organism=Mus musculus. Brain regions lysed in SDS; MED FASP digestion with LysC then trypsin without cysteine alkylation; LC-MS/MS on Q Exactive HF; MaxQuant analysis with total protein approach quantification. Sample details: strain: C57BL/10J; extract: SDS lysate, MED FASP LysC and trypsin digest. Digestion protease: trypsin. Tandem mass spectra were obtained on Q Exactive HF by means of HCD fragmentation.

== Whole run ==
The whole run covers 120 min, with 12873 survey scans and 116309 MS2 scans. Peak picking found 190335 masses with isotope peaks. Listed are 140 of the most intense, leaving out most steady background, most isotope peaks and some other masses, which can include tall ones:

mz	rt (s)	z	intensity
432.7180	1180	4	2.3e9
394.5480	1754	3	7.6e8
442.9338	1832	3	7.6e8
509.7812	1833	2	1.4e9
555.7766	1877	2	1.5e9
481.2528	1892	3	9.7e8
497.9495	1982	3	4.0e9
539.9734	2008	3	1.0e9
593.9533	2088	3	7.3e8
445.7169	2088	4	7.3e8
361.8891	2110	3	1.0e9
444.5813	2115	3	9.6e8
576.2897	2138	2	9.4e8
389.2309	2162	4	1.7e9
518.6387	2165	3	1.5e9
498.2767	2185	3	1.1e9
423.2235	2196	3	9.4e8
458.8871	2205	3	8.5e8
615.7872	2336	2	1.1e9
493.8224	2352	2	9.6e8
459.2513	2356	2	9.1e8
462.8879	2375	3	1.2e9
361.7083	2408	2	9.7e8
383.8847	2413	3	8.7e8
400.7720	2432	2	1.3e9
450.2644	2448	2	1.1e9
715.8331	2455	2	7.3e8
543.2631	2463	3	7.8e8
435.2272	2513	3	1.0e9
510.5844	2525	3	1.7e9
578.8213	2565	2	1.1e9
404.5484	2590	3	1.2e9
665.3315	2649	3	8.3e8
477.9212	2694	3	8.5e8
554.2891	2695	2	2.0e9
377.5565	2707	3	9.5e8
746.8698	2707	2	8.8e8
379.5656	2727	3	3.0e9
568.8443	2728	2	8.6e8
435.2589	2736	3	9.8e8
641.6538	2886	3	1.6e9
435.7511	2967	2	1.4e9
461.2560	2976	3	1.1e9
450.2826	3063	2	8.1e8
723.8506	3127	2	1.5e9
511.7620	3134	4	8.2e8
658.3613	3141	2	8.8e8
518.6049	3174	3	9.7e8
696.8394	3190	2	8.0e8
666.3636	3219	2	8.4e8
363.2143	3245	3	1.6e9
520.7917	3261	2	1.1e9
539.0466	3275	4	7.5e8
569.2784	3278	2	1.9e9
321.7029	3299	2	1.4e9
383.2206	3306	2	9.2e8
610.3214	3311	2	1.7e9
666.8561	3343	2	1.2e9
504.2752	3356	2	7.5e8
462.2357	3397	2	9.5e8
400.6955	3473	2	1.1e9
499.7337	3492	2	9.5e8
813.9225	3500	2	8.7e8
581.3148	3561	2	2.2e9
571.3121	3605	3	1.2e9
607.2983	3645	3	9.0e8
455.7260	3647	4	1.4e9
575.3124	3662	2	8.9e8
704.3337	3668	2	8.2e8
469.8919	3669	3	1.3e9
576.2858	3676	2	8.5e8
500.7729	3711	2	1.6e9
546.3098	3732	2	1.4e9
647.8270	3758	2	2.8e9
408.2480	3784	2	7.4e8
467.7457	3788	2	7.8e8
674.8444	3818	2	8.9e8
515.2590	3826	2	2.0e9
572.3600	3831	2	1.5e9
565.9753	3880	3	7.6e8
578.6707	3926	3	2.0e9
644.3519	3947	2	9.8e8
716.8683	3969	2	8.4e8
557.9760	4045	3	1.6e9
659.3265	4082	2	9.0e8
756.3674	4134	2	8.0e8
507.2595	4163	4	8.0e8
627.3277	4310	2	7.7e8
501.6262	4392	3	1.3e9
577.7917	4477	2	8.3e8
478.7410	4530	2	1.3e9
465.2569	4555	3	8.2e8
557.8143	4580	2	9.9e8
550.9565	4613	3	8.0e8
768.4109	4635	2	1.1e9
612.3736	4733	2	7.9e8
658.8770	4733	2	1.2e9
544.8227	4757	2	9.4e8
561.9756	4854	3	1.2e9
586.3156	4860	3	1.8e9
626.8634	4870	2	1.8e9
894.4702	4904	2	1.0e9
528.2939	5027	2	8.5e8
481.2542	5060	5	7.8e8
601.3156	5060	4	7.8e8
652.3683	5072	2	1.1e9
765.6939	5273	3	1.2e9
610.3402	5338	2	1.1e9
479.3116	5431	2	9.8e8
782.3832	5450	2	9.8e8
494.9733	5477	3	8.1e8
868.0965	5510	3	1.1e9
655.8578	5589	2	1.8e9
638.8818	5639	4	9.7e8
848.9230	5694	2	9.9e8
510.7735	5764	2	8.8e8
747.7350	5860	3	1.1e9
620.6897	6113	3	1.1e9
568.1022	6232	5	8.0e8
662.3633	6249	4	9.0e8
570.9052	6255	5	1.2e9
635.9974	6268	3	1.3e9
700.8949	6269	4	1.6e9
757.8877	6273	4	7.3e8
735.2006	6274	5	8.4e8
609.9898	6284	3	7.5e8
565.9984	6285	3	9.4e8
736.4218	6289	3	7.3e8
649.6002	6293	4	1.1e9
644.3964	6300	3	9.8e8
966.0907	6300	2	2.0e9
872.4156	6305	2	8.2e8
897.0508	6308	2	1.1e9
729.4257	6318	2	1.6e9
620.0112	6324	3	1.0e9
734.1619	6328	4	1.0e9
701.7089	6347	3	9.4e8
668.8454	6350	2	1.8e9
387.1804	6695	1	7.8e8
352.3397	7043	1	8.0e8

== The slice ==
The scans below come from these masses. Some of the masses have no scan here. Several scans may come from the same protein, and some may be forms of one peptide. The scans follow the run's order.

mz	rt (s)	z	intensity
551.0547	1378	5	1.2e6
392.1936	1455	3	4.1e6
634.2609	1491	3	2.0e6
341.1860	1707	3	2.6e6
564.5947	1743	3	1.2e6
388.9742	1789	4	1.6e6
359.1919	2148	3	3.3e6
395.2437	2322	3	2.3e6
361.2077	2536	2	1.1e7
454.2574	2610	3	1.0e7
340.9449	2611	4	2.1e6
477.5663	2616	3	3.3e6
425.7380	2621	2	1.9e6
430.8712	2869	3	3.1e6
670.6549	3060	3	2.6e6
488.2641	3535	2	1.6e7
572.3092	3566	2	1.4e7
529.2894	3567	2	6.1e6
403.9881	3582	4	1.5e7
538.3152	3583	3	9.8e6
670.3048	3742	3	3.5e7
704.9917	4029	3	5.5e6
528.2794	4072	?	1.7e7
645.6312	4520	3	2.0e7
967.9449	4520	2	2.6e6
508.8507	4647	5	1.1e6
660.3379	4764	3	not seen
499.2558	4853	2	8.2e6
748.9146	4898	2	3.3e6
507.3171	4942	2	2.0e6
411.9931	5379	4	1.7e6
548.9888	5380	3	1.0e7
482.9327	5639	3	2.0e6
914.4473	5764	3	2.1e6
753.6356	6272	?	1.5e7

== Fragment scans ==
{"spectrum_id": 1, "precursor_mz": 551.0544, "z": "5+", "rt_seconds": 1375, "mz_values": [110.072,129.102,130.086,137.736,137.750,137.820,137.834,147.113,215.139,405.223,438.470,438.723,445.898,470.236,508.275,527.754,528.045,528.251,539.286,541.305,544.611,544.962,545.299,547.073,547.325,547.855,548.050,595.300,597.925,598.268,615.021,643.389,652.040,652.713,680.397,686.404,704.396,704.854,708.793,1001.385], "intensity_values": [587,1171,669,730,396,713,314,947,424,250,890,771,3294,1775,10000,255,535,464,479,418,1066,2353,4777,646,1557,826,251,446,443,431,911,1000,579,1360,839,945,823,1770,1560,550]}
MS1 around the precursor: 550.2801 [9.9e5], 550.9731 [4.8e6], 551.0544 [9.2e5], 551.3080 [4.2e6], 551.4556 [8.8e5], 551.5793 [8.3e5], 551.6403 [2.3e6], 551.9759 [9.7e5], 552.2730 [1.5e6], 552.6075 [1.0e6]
Fragment assignments: no assignments
Candidate: not identified

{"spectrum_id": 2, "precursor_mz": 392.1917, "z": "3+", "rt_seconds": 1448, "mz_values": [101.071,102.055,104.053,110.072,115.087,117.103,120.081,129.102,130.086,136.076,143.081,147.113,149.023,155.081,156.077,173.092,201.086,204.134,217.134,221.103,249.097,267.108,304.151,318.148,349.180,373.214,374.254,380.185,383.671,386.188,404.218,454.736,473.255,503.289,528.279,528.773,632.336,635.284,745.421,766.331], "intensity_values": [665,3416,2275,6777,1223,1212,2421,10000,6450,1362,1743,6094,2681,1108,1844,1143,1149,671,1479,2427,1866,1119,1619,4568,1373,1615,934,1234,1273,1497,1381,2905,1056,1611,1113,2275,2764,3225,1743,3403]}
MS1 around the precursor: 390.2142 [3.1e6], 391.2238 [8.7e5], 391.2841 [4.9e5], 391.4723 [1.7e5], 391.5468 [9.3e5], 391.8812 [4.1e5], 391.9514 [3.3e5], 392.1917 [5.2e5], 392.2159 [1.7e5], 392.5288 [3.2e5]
Fragment assignments: a1 = 102.055, immonium M = 104.053, immonium H = 110.072, immonium F = 120.081, y1-H2O = 129.102, y1-NH3 = 130.086, y1 = 147.113, b2-H2O = 249.097, b2 = 267.108, b5-H2O++ = 318.148, y8+++ = 349.180, b6-H2O++ = 383.671, p-H2O+++ = 386.188, y6++ = 404.218, y7++ = 454.736, b5-H2O = 635.284, b6-H2O = 766.331
Candidate: EHTREMPFK [85%]
Source protein: Serpin B6 (Serpinb6, Q60854)

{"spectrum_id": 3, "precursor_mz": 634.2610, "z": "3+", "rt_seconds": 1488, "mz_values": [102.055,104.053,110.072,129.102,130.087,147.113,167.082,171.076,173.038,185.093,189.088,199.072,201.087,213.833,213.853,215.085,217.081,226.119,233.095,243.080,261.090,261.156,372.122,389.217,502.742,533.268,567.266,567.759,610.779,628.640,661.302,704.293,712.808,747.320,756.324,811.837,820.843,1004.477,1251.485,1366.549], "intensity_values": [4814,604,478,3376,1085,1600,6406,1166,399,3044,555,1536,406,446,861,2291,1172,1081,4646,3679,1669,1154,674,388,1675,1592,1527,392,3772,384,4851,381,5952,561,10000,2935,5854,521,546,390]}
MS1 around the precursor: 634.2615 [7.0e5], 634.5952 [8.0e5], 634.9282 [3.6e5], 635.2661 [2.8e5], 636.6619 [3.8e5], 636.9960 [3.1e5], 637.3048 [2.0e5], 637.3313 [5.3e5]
Fragment assignments: a1 = 102.055, immonium M = 104.053, y1-H2O = 129.102, y1-NH3 = 130.087, y1 = 147.113, internal-TS-H2O = 171.076, internal-TS = 189.088, internal-ES-H2O = 199.072, internal-EA = 201.087, internal-ES = 217.081, a2 = 233.095, b2-H2O = 243.080, b2 = 261.090, y2 = 261.156, b3-H2O = 372.122, y4 = 389.217, y10++ = 502.742, y6 = 533.268, y11++ = 567.266, y12++ = 610.779, y13++ = 661.302, y14-NH3++ = 704.293, y14++ = 712.808, y15-H2O++ = 747.320, y15++ = 756.324, y16-H2O++ = 811.837, y16++ = 820.843, y10 = 1004.477
Candidate: EMESCTSEAERDGSGANK [99%]
Source protein: Proline dehydrogenase 1, mitochondrial (Prodh, Q9WU79)

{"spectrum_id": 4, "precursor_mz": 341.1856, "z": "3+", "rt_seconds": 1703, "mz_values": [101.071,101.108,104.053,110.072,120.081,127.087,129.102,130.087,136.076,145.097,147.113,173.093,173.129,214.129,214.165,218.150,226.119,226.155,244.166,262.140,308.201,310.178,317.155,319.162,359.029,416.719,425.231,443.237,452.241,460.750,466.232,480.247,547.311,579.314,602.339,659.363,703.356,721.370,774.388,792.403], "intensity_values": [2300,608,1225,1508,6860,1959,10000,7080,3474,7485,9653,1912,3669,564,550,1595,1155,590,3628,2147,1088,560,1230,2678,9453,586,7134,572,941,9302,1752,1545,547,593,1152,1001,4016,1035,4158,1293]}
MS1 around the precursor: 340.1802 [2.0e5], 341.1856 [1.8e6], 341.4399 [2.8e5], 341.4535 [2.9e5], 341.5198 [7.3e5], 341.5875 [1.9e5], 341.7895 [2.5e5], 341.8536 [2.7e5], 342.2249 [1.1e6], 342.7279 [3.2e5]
Fragment assignments: immonium K = 101.108, immonium F = 120.081, y1-H2O = 129.102, y1-NH3 = 130.087, a2 = 145.097, y1 = 147.113, b2 = 173.093, y2 = 262.140, y3 = 319.162, y7-NH3++ = 416.719, y7++ = 425.231, b4 = 443.237, y8-NH3++ = 452.241, y8++ = 460.750, y4 = 466.232, y5 = 579.314
Candidate: TANRLFGDK [99%]
Source protein: Serpin B6 (Serpinb6, Q60854)

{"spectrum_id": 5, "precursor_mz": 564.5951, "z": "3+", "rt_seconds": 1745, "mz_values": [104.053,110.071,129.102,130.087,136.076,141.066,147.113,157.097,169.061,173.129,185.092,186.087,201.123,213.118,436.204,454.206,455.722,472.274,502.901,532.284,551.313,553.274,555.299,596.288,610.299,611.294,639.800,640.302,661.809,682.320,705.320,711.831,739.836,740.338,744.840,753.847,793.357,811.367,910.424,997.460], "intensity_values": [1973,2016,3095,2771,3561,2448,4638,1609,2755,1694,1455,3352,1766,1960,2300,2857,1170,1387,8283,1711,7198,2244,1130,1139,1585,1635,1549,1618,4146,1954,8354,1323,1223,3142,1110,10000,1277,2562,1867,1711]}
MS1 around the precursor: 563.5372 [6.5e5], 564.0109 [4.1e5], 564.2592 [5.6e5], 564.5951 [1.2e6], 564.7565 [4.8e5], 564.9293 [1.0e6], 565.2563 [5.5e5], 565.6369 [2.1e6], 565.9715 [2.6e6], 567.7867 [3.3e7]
Fragment assignments: y1-H2O = 129.102, y1-NH3 = 130.087, y1 = 147.113, b2-NH3 = 169.061, b2 = 186.087, y4 = 436.204, y15+++ = 502.901, y12++ = 610.299, y13++ = 661.809, y14++ = 705.320, y15-H2O++ = 744.840, y15++ = 753.847
Candidate: ANPSCSIRPGTGDSSDK [90%]
Source protein: Zinc finger protein 385B (Znf385b, Q8BXJ8)

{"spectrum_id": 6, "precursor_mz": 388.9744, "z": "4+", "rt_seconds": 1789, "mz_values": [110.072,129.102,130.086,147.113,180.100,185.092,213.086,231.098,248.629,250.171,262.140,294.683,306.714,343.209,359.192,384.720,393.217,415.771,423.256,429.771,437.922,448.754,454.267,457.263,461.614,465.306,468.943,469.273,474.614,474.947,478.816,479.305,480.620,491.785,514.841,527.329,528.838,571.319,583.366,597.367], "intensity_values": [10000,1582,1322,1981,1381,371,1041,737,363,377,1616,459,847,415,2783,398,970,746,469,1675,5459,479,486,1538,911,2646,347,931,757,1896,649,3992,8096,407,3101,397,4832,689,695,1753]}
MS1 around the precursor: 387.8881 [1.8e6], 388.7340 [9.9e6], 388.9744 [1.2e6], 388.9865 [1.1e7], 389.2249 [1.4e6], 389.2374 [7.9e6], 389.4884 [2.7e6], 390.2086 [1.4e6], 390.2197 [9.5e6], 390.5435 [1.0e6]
Fragment assignments: immonium H = 110.072, y1-H2O = 129.102, y1-NH3 = 130.086, y1 = 147.113, b3 = 343.209, p-NH3++++ = 384.720, y7++ = 423.256, y8++ = 491.785, b5 = 571.319
Candidate: SRVVEHNIRIMAK [90%]
Source protein: 26S proteasome non-ATPase regulatory subunit 12 (Psmd12, Q9D8W5)

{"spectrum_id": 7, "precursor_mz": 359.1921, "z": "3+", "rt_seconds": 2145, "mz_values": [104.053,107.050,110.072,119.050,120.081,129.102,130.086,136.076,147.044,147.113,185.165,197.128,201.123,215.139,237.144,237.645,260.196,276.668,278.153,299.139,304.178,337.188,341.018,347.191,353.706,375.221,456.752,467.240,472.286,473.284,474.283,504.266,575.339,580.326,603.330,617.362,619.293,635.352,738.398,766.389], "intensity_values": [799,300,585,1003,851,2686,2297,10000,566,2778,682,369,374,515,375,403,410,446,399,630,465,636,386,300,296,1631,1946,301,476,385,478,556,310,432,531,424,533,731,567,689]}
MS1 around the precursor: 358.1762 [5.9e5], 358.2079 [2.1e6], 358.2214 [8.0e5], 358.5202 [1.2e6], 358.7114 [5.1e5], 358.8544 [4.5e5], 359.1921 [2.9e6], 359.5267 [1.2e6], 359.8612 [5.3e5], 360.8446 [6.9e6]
Fragment assignments: immonium M = 104.053, y1-H2O = 129.102, y1-NH3 = 130.086, immonium Y = 136.076, y1 = 147.113, internal-IT-H2O = 197.128, internal-IT = 215.139, y4-H2O++ = 237.645, y2 = 278.153, a2 = 299.139, y6++ = 375.221, y7++ = 456.752, internal-TRIT = 472.286, y4-H2O = 474.283
Candidate: YYTRITMK [99%]
Source protein: 26S proteasome non-ATPase regulatory subunit 12 (Psmd12, Q9D8W5)

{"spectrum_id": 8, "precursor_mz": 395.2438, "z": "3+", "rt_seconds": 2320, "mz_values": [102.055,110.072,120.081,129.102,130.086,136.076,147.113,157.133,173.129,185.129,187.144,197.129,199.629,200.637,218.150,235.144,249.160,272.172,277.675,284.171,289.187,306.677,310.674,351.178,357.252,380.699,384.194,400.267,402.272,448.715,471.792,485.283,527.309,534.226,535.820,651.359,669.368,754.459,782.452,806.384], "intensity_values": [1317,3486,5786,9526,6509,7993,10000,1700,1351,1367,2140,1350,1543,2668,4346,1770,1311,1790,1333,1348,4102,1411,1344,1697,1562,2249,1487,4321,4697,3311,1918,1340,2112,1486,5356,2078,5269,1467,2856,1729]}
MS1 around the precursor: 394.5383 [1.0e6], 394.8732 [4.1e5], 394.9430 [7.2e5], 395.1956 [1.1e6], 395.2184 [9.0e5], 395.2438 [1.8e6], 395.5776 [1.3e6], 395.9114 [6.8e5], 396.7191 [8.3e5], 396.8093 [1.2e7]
Fragment assignments: y1-H2O = 129.102, y1-NH3 = 130.086, y1 = 147.113, internal-LA-CO = 157.133, internal-LA = 185.129, b3++ = 199.629, y2 = 218.150, y3 = 289.187, y4 = 402.272, y9++ = 471.792, b4 = 485.283, y10-NH3++ = 527.309, y10++ = 535.820, b6-H2O = 651.359, b6 = 669.368, a7 = 754.459, b7 = 782.452
Candidate: LQRSPSILAAK [99%]
Source protein: Zinc finger protein 385B (Znf385b, Q8BXJ8)

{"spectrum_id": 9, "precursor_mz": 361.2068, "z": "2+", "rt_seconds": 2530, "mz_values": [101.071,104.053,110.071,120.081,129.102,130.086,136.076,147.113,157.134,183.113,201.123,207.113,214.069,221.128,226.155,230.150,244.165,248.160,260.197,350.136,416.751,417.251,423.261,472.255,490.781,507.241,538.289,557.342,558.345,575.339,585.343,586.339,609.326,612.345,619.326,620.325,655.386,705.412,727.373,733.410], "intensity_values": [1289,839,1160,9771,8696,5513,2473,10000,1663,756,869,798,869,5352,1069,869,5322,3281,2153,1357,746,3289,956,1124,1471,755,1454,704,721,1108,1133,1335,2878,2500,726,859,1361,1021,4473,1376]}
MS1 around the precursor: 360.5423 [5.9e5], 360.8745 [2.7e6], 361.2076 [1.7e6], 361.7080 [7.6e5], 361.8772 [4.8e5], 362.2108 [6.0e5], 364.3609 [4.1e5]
Fragment assignments: no assignments
Candidate: no peptide assigned

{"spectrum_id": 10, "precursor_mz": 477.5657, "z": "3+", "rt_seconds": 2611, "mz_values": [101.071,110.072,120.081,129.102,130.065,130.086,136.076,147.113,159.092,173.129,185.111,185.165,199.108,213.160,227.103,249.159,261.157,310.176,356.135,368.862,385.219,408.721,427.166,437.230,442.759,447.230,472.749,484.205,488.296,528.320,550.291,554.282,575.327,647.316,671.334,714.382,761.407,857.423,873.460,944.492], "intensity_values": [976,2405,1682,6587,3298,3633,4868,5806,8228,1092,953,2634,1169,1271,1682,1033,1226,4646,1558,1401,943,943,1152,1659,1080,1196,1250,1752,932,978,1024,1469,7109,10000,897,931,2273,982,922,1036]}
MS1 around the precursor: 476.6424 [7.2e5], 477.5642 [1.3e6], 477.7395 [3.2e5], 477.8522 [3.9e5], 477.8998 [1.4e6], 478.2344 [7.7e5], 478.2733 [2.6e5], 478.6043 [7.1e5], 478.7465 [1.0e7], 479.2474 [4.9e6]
Fragment assignments: immonium Q = 101.071, y1-H2O = 129.102, y1-NH3 = 130.086, y1 = 147.113, immonium W = 159.092, a2 = 199.108, b2 = 227.103, y2 = 261.157, b4 = 484.205, y4 = 488.296, y5 = 575.327, y6 = 761.407
Candidate: PEEQWWSARNK [99%]
Source protein: Crk-like protein (Crkl, P47941)

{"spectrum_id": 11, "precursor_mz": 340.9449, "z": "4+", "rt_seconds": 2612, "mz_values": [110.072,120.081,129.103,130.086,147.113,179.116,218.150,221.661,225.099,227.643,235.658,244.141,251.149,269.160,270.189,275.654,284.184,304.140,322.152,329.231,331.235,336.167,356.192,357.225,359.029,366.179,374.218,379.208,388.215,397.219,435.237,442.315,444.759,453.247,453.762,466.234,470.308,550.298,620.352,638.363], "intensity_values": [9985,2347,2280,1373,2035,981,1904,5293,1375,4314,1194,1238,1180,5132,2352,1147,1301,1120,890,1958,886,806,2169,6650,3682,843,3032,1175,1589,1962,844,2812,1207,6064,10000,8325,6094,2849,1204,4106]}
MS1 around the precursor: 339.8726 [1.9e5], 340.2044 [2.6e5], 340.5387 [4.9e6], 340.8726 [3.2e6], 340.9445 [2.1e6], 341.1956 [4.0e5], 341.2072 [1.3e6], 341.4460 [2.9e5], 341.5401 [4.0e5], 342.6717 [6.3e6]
Fragment assignments: y1-H2O = 129.103, y1-NH3 = 130.086, y1 = 147.113, y2 = 218.150, y3 = 331.235, b7++ = 466.234
Candidate: RMLQRMDVLAK [90%]
Source protein: Proline dehydrogenase 1, mitochondrial (Prodh, Q9WU79)
Probable co-eluting peptide: LSRLPPSHL [z=3] - y2 = 269.160, y3 = 356.192, b3 = 357.225, y4 = 453.247, b4 = 470.308, y5 = 550.298

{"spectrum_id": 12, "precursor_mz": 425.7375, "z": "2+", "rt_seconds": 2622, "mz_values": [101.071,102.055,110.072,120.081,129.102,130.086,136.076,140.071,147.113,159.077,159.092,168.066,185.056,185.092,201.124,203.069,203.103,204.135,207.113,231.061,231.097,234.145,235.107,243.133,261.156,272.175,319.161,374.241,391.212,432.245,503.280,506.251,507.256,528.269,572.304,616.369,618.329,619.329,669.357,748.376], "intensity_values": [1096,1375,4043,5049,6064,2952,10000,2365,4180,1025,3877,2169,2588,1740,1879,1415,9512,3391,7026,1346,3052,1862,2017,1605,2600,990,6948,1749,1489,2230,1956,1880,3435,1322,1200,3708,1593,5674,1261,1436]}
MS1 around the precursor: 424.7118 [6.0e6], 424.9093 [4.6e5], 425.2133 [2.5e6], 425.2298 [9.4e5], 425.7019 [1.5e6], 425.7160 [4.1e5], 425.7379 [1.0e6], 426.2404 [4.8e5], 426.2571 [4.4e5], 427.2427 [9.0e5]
Fragment assignments: immonium E = 102.055, y1-H2O = 129.102, y1-NH3 = 130.086, immonium Y = 136.076, y1 = 147.113, a2 = 207.113, b2 = 235.107, y2 = 261.156, y3 = 374.241, y4 = 503.280, b5-H2O = 572.304, y5 = 616.369
Candidate: AYIEINK [60%]; alternatively AYLEINK [30%]
The I/L forms fit the peaks equally well.
Source protein: Zinc finger protein 638 (Znf638, Q61464) (or a close relative)

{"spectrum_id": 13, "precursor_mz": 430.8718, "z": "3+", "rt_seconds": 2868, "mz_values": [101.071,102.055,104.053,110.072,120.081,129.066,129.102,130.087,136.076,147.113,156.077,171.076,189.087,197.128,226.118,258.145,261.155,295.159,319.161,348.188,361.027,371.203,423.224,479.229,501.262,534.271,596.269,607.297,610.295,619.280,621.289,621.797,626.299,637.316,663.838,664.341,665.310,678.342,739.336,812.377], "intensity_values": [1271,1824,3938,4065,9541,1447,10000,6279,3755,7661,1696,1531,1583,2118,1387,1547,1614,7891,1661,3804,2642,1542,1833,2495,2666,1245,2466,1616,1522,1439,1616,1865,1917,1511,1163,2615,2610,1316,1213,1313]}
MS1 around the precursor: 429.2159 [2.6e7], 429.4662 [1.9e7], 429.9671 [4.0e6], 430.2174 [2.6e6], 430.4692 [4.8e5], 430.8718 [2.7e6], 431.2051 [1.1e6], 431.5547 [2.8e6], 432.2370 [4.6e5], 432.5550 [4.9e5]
Fragment assignments: immonium M = 104.053, immonium F = 120.081, y1-H2O = 129.102, y1-NH3 = 130.087, immonium Y = 136.076, y1 = 147.113, y2 = 261.155, y3 = 348.188, b3 = 371.203, y4 = 479.229, b4 = 534.271, y9++ = 596.269, y5 = 626.299, a5 = 637.316, b5 = 665.310, y6-H2O = 739.336, b6 = 812.377
Candidate: VDRYMFMSNK [99%]
Source protein: Zinc finger protein 638 (Znf638, Q61464)

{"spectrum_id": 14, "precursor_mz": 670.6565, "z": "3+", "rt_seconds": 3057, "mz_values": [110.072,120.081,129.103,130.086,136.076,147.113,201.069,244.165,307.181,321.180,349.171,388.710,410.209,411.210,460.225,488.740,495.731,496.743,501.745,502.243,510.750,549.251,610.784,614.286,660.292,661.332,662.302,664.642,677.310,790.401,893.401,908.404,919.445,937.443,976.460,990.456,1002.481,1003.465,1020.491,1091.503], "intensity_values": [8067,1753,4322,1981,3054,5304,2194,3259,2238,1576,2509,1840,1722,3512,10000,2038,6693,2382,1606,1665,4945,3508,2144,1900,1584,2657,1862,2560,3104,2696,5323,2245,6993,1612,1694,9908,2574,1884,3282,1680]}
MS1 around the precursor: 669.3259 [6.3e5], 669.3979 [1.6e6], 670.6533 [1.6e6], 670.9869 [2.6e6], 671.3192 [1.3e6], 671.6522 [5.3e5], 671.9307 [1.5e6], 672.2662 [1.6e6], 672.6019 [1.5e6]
Fragment assignments: immonium H = 110.072, y1-H2O = 129.103, y1-NH3 = 130.086, immonium Y = 136.076, y1 = 147.113, internal-PC = 201.069, b5++ = 321.180, y3 = 349.171, b7++ = 460.225, y9++ = 495.731, b8-H2O++ = 501.745, b8-H2O++ 13C = 502.243, b8++ = 510.750, y5 = 549.251, b10++ = 610.784, p-H2O+++ = 664.642, y6 = 677.310, y7 = 790.401, y8 = 893.401, b7 = 919.445, y9 = 990.456, b8-H2O = 1002.481, b8-NH3 = 1003.465, b8 = 1020.491, y10 = 1091.503
Candidate: HYRAIYDTPCIQAESDK [90%]
Source protein: 26S proteasome non-ATPase regulatory subunit 12 (Psmd12, Q9D8W5)

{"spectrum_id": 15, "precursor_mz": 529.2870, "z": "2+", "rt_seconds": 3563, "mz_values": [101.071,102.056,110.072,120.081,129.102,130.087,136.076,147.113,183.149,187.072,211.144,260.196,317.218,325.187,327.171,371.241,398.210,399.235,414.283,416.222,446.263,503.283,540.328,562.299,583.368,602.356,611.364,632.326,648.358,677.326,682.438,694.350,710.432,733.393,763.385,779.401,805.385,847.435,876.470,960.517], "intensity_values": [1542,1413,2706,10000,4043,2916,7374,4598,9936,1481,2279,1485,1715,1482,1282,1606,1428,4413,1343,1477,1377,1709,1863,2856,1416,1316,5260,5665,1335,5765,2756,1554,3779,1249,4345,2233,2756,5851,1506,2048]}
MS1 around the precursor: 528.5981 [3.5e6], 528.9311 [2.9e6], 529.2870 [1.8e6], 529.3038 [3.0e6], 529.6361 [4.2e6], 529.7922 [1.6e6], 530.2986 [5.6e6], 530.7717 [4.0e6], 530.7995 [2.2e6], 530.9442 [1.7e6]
Fragment assignments: immonium E = 102.056, y1-H2O = 129.102, y1-NH3 = 130.087, y1 = 147.113, a2 = 183.149, b2 = 211.144, b3 = 325.187, y4 = 503.283, y5 = 602.356, y6 = 733.393, y7 = 847.435, y8 = 960.517
Candidate: PINMVNLEK [90%]
Source protein: Exostosin-like 2 (Extl2, Q9ES89)

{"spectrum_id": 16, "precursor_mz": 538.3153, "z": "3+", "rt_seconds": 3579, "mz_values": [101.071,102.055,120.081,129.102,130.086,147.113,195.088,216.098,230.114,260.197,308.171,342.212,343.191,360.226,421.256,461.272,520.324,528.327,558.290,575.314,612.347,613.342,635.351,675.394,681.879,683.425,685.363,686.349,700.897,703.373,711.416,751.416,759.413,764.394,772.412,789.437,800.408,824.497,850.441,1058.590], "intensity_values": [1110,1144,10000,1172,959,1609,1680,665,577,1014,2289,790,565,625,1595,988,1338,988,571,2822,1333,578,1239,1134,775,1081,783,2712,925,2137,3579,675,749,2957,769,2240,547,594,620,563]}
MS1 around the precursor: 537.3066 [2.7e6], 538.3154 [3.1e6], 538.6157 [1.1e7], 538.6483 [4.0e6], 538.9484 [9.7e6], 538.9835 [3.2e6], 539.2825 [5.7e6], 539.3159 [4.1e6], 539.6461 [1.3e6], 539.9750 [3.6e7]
Fragment assignments: immonium Q = 101.071, immonium F = 120.081, y1-H2O = 129.102, y1-NH3 = 130.086, y1 = 147.113, y4 = 528.327, b6 = 612.347, y5 = 675.394, b7 = 711.416, y6-NH3 = 772.412, y6 = 789.437, b8 = 824.497
Candidate: VDRLAGVINFQRPK [99%]
Source protein: 26S proteasome non-ATPase regulatory subunit 12 (Psmd12, Q9D8W5)
Probable co-eluting peptide: GHILVDEFQNTNVK [z=3] - b2 = 195.088, b3 = 308.171, y3 = 360.226, b4 = 421.256, y4 = 461.272, b5 = 520.324, y5 = 575.314, b6 = 635.351, y6 = 703.373, b7 = 764.394, y7 = 850.441

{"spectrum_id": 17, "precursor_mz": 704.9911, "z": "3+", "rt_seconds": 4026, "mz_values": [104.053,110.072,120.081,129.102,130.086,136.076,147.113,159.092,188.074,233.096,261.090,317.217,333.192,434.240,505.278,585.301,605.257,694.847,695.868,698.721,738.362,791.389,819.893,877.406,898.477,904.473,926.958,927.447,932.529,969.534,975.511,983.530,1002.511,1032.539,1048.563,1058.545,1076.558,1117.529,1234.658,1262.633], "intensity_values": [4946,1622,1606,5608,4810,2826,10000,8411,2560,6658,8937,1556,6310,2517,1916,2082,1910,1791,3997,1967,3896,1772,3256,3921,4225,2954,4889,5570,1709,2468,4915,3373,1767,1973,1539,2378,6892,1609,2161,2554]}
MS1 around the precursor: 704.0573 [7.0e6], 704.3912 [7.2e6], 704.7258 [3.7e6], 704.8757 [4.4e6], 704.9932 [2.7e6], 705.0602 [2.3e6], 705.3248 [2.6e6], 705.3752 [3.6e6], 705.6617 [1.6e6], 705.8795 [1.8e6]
Fragment assignments: immonium M = 104.053, y1-H2O = 129.102, y1-NH3 = 130.086, immonium Y = 136.076, y1 = 147.113, a2 = 233.096, b2 = 261.090, y5 = 605.257, y12++ = 694.847, y13++ = 738.362, y14++ = 819.893, y15++ = 877.406, y8 = 1002.511, y9 = 1117.529
Candidate: MEVDYSATVDQRLPECEK [99%]
Source protein: 26S proteasome non-ATPase regulatory subunit 12 (Psmd12, Q9D8W5)
Probable co-eluting peptide: MERQVFLATWK [z=2] - y2 = 333.192, y3 = 434.240, y4 = 505.278, b6 = 791.389, b7 = 904.473, b8 = 975.511, b9 = 1076.558, b10 = 1262.633

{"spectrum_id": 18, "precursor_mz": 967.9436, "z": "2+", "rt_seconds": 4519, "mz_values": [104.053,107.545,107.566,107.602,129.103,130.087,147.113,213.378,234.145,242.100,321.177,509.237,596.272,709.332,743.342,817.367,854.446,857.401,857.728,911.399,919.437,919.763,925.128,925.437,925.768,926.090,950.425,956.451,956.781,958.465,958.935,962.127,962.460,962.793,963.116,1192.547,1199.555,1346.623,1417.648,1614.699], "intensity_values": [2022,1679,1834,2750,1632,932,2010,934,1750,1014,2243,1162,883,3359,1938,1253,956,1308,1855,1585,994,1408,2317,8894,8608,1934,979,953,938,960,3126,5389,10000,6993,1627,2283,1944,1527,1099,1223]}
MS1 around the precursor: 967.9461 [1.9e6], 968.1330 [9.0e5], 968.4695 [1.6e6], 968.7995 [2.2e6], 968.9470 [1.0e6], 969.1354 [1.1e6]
Fragment assignments: immonium M = 104.053, y1-H2O = 129.103, y1-NH3 = 130.087, y1 = 147.113, y2 = 234.145, y3 = 321.177, y5 = 509.237, y6 = 596.272, y14++ = 709.332, y7 = 743.342, y16++ = 817.367, y18++ = 911.399, p-H2O++ = 958.935, b12 = 1192.547, y12 = 1199.555, y13 = 1346.623, y14 = 1417.648, b16 = 1614.699
Candidate: LGMTDAFGGRADFSGMSSK [99%]
Source protein: Serpin B6 (Serpinb6, Q60854)

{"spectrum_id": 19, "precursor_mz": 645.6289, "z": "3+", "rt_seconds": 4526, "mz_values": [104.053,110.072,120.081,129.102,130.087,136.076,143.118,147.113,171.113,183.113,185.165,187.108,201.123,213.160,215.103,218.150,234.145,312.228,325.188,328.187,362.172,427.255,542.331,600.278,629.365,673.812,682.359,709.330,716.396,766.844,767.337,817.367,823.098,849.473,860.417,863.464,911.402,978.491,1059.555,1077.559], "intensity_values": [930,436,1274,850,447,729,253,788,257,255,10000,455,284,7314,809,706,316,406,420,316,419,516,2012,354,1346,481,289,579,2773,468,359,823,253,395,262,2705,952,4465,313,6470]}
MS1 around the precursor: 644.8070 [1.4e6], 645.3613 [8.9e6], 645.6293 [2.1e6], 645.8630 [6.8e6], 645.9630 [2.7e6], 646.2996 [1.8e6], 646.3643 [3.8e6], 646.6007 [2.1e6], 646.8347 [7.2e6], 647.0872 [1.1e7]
The same neutral mass as scan 18, in a different charge state and at about the same time. Shared peaks include that scan's y1, y2, y14++, y16++ and y18++.
Fragment assignments: immonium M = 104.053, immonium F = 120.081, y1-H2O = 129.102, y1-NH3 = 130.087, a2 = 143.118, y1 = 147.113, b2 = 171.113, y2 = 234.145, y12++ = 600.278, y13++ = 673.812, y14++ = 709.330, y15++ = 766.844, y16++ = 817.367, y18++ = 911.402
Candidate: LGMTDAFGGRADFSGMSSK [90%]
Source protein: Serpin B6 (Serpinb6, Q60854)
Probable co-eluting peptide: VIVDFSSPNIAK [z=2] - b2 = 213.160, y2 = 218.150, b3 = 312.228, b4 = 427.255, y5 = 542.331, y6 = 629.365, y7 = 716.396, y8 = 863.464, y9 = 978.491, y10 = 1077.559

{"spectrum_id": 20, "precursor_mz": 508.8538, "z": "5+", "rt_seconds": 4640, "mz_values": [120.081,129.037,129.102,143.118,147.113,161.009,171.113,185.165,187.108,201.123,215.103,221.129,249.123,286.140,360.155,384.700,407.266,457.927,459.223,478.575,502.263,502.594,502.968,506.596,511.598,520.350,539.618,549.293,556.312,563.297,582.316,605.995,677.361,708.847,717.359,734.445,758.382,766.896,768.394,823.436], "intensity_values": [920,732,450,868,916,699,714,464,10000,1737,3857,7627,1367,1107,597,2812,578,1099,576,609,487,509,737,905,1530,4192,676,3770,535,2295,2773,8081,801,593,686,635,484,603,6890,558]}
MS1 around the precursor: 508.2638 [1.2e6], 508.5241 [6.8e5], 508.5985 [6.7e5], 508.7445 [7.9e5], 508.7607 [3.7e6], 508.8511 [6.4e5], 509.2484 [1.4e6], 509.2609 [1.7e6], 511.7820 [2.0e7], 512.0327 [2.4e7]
Fragment assignments: no assignments
Candidate: no confident match

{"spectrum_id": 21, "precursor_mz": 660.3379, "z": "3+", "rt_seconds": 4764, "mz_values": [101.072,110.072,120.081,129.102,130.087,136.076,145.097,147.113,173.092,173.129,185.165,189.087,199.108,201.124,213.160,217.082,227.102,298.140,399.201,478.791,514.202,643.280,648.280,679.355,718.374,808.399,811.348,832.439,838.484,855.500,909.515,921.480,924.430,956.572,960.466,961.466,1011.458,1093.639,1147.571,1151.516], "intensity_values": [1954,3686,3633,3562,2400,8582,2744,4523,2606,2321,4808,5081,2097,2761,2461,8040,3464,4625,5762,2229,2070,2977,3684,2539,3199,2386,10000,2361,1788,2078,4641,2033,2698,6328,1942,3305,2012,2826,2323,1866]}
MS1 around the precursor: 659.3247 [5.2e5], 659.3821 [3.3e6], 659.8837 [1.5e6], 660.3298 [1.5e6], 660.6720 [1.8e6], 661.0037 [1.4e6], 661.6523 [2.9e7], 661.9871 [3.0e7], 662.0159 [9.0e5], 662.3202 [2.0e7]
Fragment assignments: y1-H2O = 129.102, y1-NH3 = 130.087, immonium Y = 136.076, y1 = 147.113, a2 = 189.087, b2 = 217.082, b3-H2O = 298.140, y9++ = 478.791, y13++ = 718.374, y9 = 956.572
Candidate: SEVDLYNSDPLVCRAGLK [90%]
Source protein: Monoglyceride lipase (Mgll, O35678)

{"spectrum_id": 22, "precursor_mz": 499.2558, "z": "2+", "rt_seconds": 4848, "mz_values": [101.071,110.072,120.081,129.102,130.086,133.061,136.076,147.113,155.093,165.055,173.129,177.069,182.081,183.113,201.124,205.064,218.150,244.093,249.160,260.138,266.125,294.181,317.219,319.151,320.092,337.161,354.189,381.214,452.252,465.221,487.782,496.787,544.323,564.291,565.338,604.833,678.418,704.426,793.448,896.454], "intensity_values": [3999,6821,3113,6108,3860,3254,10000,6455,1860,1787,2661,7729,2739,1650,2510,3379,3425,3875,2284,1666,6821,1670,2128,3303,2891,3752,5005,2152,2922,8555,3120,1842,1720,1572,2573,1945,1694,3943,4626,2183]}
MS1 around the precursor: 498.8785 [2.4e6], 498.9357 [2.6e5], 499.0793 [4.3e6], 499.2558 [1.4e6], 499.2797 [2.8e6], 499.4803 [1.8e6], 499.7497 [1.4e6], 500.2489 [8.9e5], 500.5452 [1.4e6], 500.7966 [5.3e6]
Fragment assignments: immonium F = 120.081, y1-H2O = 129.102, y1-NH3 = 130.086, y1 = 147.113, a2 = 177.069, b2 = 205.064, y2 = 294.181, b3 = 320.092, y3 = 381.214, y4 = 452.252, y5 = 565.338, y6 = 678.418, y7 = 793.448, y8 = 896.454
Candidate: TCDLLASFK [99%]
Source protein: Serpin B6 (Serpinb6, Q60854)

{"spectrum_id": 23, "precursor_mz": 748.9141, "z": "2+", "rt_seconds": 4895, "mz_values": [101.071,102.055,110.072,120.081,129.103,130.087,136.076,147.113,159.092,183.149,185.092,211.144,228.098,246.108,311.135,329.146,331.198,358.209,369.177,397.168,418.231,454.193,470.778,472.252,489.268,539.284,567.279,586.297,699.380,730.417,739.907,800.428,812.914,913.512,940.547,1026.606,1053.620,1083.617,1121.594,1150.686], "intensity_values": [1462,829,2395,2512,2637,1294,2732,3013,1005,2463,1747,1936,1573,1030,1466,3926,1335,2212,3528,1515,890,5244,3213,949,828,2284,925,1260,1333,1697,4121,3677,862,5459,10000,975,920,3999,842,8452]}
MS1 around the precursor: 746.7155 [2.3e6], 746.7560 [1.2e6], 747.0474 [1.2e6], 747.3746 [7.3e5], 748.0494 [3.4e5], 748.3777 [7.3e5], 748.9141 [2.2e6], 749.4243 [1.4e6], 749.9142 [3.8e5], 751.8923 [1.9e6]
Fragment assignments: y1-H2O = 129.103, y1-NH3 = 130.087, y1 = 147.113, internal-PL-CO = 183.149, internal-SP = 185.092, internal-PL = 211.144, b3-H2O = 228.098, b3 = 246.108, b4-H2O = 329.146, y3 = 331.198, y4 = 418.231, y10++ = 470.778, y5 = 489.268, b6-H2O = 539.284, y8 = 730.417, y10 = 940.547, y12 = 1150.686
Candidate: SGTTPLPLGAIASPSK [90%]
Source protein: Zinc finger protein 385B (Znf385b, Q8BXJ8)

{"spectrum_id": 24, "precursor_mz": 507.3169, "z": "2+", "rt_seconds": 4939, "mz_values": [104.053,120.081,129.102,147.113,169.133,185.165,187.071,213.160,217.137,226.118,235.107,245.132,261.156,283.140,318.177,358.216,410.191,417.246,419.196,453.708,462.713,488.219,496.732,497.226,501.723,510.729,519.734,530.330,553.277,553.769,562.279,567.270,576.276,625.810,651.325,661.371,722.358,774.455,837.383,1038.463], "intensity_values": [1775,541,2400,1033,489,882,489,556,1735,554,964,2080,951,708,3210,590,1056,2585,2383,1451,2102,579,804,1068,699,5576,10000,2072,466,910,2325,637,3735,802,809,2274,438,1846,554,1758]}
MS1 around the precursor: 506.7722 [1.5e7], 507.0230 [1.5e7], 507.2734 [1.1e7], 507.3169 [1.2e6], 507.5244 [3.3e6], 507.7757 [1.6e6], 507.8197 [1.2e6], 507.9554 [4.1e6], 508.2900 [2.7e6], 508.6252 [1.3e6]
Fragment assignments: no assignments
Candidate: none found

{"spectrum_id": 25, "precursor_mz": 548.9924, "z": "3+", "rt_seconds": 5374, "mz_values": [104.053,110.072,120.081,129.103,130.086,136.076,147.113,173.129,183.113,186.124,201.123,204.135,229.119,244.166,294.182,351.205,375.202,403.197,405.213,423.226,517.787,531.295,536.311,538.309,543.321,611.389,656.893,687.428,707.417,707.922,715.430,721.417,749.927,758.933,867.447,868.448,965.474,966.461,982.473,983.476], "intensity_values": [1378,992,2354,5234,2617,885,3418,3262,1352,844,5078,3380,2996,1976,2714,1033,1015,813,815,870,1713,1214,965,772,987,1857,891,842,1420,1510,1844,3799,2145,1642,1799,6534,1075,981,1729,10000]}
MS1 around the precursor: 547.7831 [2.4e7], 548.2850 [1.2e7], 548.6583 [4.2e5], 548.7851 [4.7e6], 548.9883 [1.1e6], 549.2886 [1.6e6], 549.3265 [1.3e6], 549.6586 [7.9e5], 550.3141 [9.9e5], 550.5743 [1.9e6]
Fragment assignments: immonium M = 104.053, y1-H2O = 129.103, y1-NH3 = 130.086, y1 = 147.113, y2-H2O = 186.124, y2 = 204.135, y9++ = 517.787, b5 = 611.389, b11++ = 656.893, b12++ = 721.417, b13++ = 749.927
Candidate: LRLIDTLRMVTEGK [90%]
Source protein: 26S proteasome non-ATPase regulatory subunit 12 (Psmd12, Q9D8W5)

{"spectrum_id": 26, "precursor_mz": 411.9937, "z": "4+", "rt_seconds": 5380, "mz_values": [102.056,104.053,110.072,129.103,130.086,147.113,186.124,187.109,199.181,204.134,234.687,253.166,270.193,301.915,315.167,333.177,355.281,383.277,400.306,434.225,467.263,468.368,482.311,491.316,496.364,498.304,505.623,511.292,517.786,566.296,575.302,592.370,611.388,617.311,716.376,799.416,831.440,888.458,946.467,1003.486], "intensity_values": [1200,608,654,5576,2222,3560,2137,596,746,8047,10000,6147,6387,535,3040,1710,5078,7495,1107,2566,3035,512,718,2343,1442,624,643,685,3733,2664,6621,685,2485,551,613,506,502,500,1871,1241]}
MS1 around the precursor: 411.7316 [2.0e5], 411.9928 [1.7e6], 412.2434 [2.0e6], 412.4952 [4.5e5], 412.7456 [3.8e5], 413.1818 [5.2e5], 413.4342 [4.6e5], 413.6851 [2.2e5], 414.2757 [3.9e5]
Same neutral mass as scan 25, at another charge and at about the same time. Recurring here: that scan's b5, y1, y2 and y9++.
Fragment assignments: immonium E = 102.056, immonium M = 104.053, y1-H2O = 129.103, y1-NH3 = 130.086, y1 = 147.113, y2-H2O = 186.124, y2-NH3 = 187.109, y2 = 204.134, b2-NH3 = 253.166, b2 = 270.193, y3-H2O = 315.167, y3 = 333.177, a3 = 355.281, b3 = 383.277, y4 = 434.225, y8++ = 467.263, a4 = 468.368, b8-H2O++ = 482.311, b8++ = 491.316, b4 = 496.364, internal-RLID = 498.304, y13+++ = 511.292, y9++ = 517.786, y10-H2O++ = 566.296, y10++ = 575.302, b5 = 611.388
Candidate: LRLIDTLRMVTEGK [99%]
Source protein: 26S proteasome non-ATPase regulatory subunit 12 (Psmd12, Q9D8W5)

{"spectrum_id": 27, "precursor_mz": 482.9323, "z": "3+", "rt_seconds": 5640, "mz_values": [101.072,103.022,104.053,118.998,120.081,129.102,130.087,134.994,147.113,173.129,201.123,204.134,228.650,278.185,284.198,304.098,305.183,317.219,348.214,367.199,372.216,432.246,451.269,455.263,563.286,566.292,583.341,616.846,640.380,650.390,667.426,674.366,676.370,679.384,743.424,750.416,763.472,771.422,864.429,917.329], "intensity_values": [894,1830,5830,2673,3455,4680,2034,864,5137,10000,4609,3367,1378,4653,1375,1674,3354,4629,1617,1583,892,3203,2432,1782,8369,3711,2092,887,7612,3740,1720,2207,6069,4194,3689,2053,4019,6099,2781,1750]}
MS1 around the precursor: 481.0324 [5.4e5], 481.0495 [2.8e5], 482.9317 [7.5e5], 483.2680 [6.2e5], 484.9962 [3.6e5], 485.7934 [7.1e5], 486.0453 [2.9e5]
Fragment assignments: immonium M = 104.053, y1-H2O = 129.102, y1-NH3 = 130.087, y1 = 147.113, internal-MDG = 304.098, y3 = 317.219, y4 = 432.246, y5 = 563.286, y11++ = 616.846, b6 = 640.380, y12++ = 674.366, y6 = 676.370, a7 = 743.424, b7 = 771.422, y8 = 864.429
Candidate: VDRLVGMLMDGLK [99%]
Source protein: Ectonucleotide pyrophosphatase/phosphodiesterase family member 1 (Enpp1, P06802)

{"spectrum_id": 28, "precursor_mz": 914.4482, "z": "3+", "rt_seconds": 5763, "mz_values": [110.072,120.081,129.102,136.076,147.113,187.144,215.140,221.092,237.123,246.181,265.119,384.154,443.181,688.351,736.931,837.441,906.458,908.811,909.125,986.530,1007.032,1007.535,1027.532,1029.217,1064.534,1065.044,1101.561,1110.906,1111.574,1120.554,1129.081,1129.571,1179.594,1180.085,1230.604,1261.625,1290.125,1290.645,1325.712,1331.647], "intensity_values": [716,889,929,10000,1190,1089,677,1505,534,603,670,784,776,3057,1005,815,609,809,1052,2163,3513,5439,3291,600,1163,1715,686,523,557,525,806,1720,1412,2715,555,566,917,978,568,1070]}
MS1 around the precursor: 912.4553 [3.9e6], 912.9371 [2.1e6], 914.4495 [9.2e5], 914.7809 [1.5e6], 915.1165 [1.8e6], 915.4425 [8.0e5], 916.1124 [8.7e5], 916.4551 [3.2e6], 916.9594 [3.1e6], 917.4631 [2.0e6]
Fragment assignments: y1-H2O = 129.102, immonium Y = 136.076, y1 = 147.113, b2 = 221.092, internal-YT-CO = 237.123, y2 = 246.181, internal-YT = 265.119, b3 = 384.154, y6 = 688.351, y14++ = 837.441, y17++ = 1007.032, y17++ 13C = 1007.535, y9 = 1027.532, y18++ = 1064.534, y18++ 13C = 1065.044, y19-NH3++ = 1120.554, y20++ = 1179.594, y20++ 13C = 1180.085
Candidate: YGYTEDPLEVRIYDPEIPTDEVK [90%]
Source protein: Zinc finger protein 638 (Znf638, Q61464)

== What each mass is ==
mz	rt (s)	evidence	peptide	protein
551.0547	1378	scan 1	unlabelled	-
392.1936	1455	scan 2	EHTREMPFK	Serpinb6
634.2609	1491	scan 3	EMESCTSEAERDGSGANK	Prodh
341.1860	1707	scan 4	TANRLFGDK	Serpinb6
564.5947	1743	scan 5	ANPSCSIRPGTGDSSDK	Znf385b
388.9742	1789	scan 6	SRVVEHNIRIMAK	Psmd12
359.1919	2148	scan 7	YYTRITMK	Psmd12
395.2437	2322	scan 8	LQRSPSILAAK	Znf385b
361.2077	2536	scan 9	unlabelled	-
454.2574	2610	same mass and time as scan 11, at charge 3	RMLQRMDVLAK	Prodh
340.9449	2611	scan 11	RMLQRMDVLAK	Prodh
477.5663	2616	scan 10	PEEQWWSARNK	Crkl
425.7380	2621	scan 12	AYIEINK (I or L uncertain)	Znf638 (or a close relative)
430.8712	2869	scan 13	VDRYMFMSNK	Znf638
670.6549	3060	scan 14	HYRAIYDTPCIQAESDK	Psmd12
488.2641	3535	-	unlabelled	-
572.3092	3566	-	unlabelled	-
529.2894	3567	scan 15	PINMVNLEK	Extl2
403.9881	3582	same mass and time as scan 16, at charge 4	VDRLAGVINFQRPK	Psmd12
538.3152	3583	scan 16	VDRLAGVINFQRPK	Psmd12
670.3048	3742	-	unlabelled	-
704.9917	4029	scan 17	MEVDYSATVDQRLPECEK	Psmd12
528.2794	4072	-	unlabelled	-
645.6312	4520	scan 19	LGMTDAFGGRADFSGMSSK	Serpinb6
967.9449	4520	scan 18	LGMTDAFGGRADFSGMSSK	Serpinb6
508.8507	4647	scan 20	unlabelled	-
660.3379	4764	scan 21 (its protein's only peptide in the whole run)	SEVDLYNSDPLVCRAGLK	Mgll (rests on one peptide)
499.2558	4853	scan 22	TCDLLASFK	Serpinb6
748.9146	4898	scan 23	SGTTPLPLGAIASPSK	Znf385b
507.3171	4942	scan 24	unlabelled	-
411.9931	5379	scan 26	LRLIDTLRMVTEGK	Psmd12
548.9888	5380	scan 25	LRLIDTLRMVTEGK	Psmd12
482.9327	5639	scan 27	VDRLVGMLMDGLK	Enpp1
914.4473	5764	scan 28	YGYTEDPLEVRIYDPEIPTDEVK	Znf638
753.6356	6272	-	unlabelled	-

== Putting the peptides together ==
- Scans 2, 4, 18, 19 and 22: 4 peptides of Serpin B6 (Serpinb6, Q60854). These scans cover residues 92-109, 182-190 and 291-309 of its 378 residues.
- Scans 3 and 11: 2 peptides of Proline dehydrogenase 1, mitochondrial (Prodh, Q9WU79). These scans cover residues 158-175 and 357-367 of its 599 residues.
- Scans 5, 8 and 23: 3 peptides of Zinc finger protein 385B (Znf385b, Q8BXJ8). These scans cover residues 218-234, 261-276 and 403-413 of its 482 residues.
- Scans 6, 7, 14, 16, 17, 25 and 26: 6 peptides of 26S proteasome non-ATPase regulatory subunit 12 (Psmd12, Q9D8W5). These scans cover residues 16-33, 122-135, 246-262, 356-376 and 406-419 of its 456 residues.
- Scans 12, 13 and 28: 3 peptides of Zinc finger protein 638 (Znf638, Q61464). These scans cover residues 217-239, 941-947 and 1031-1040 of its 1960 residues. 1 of the peptides could also come from a close relative.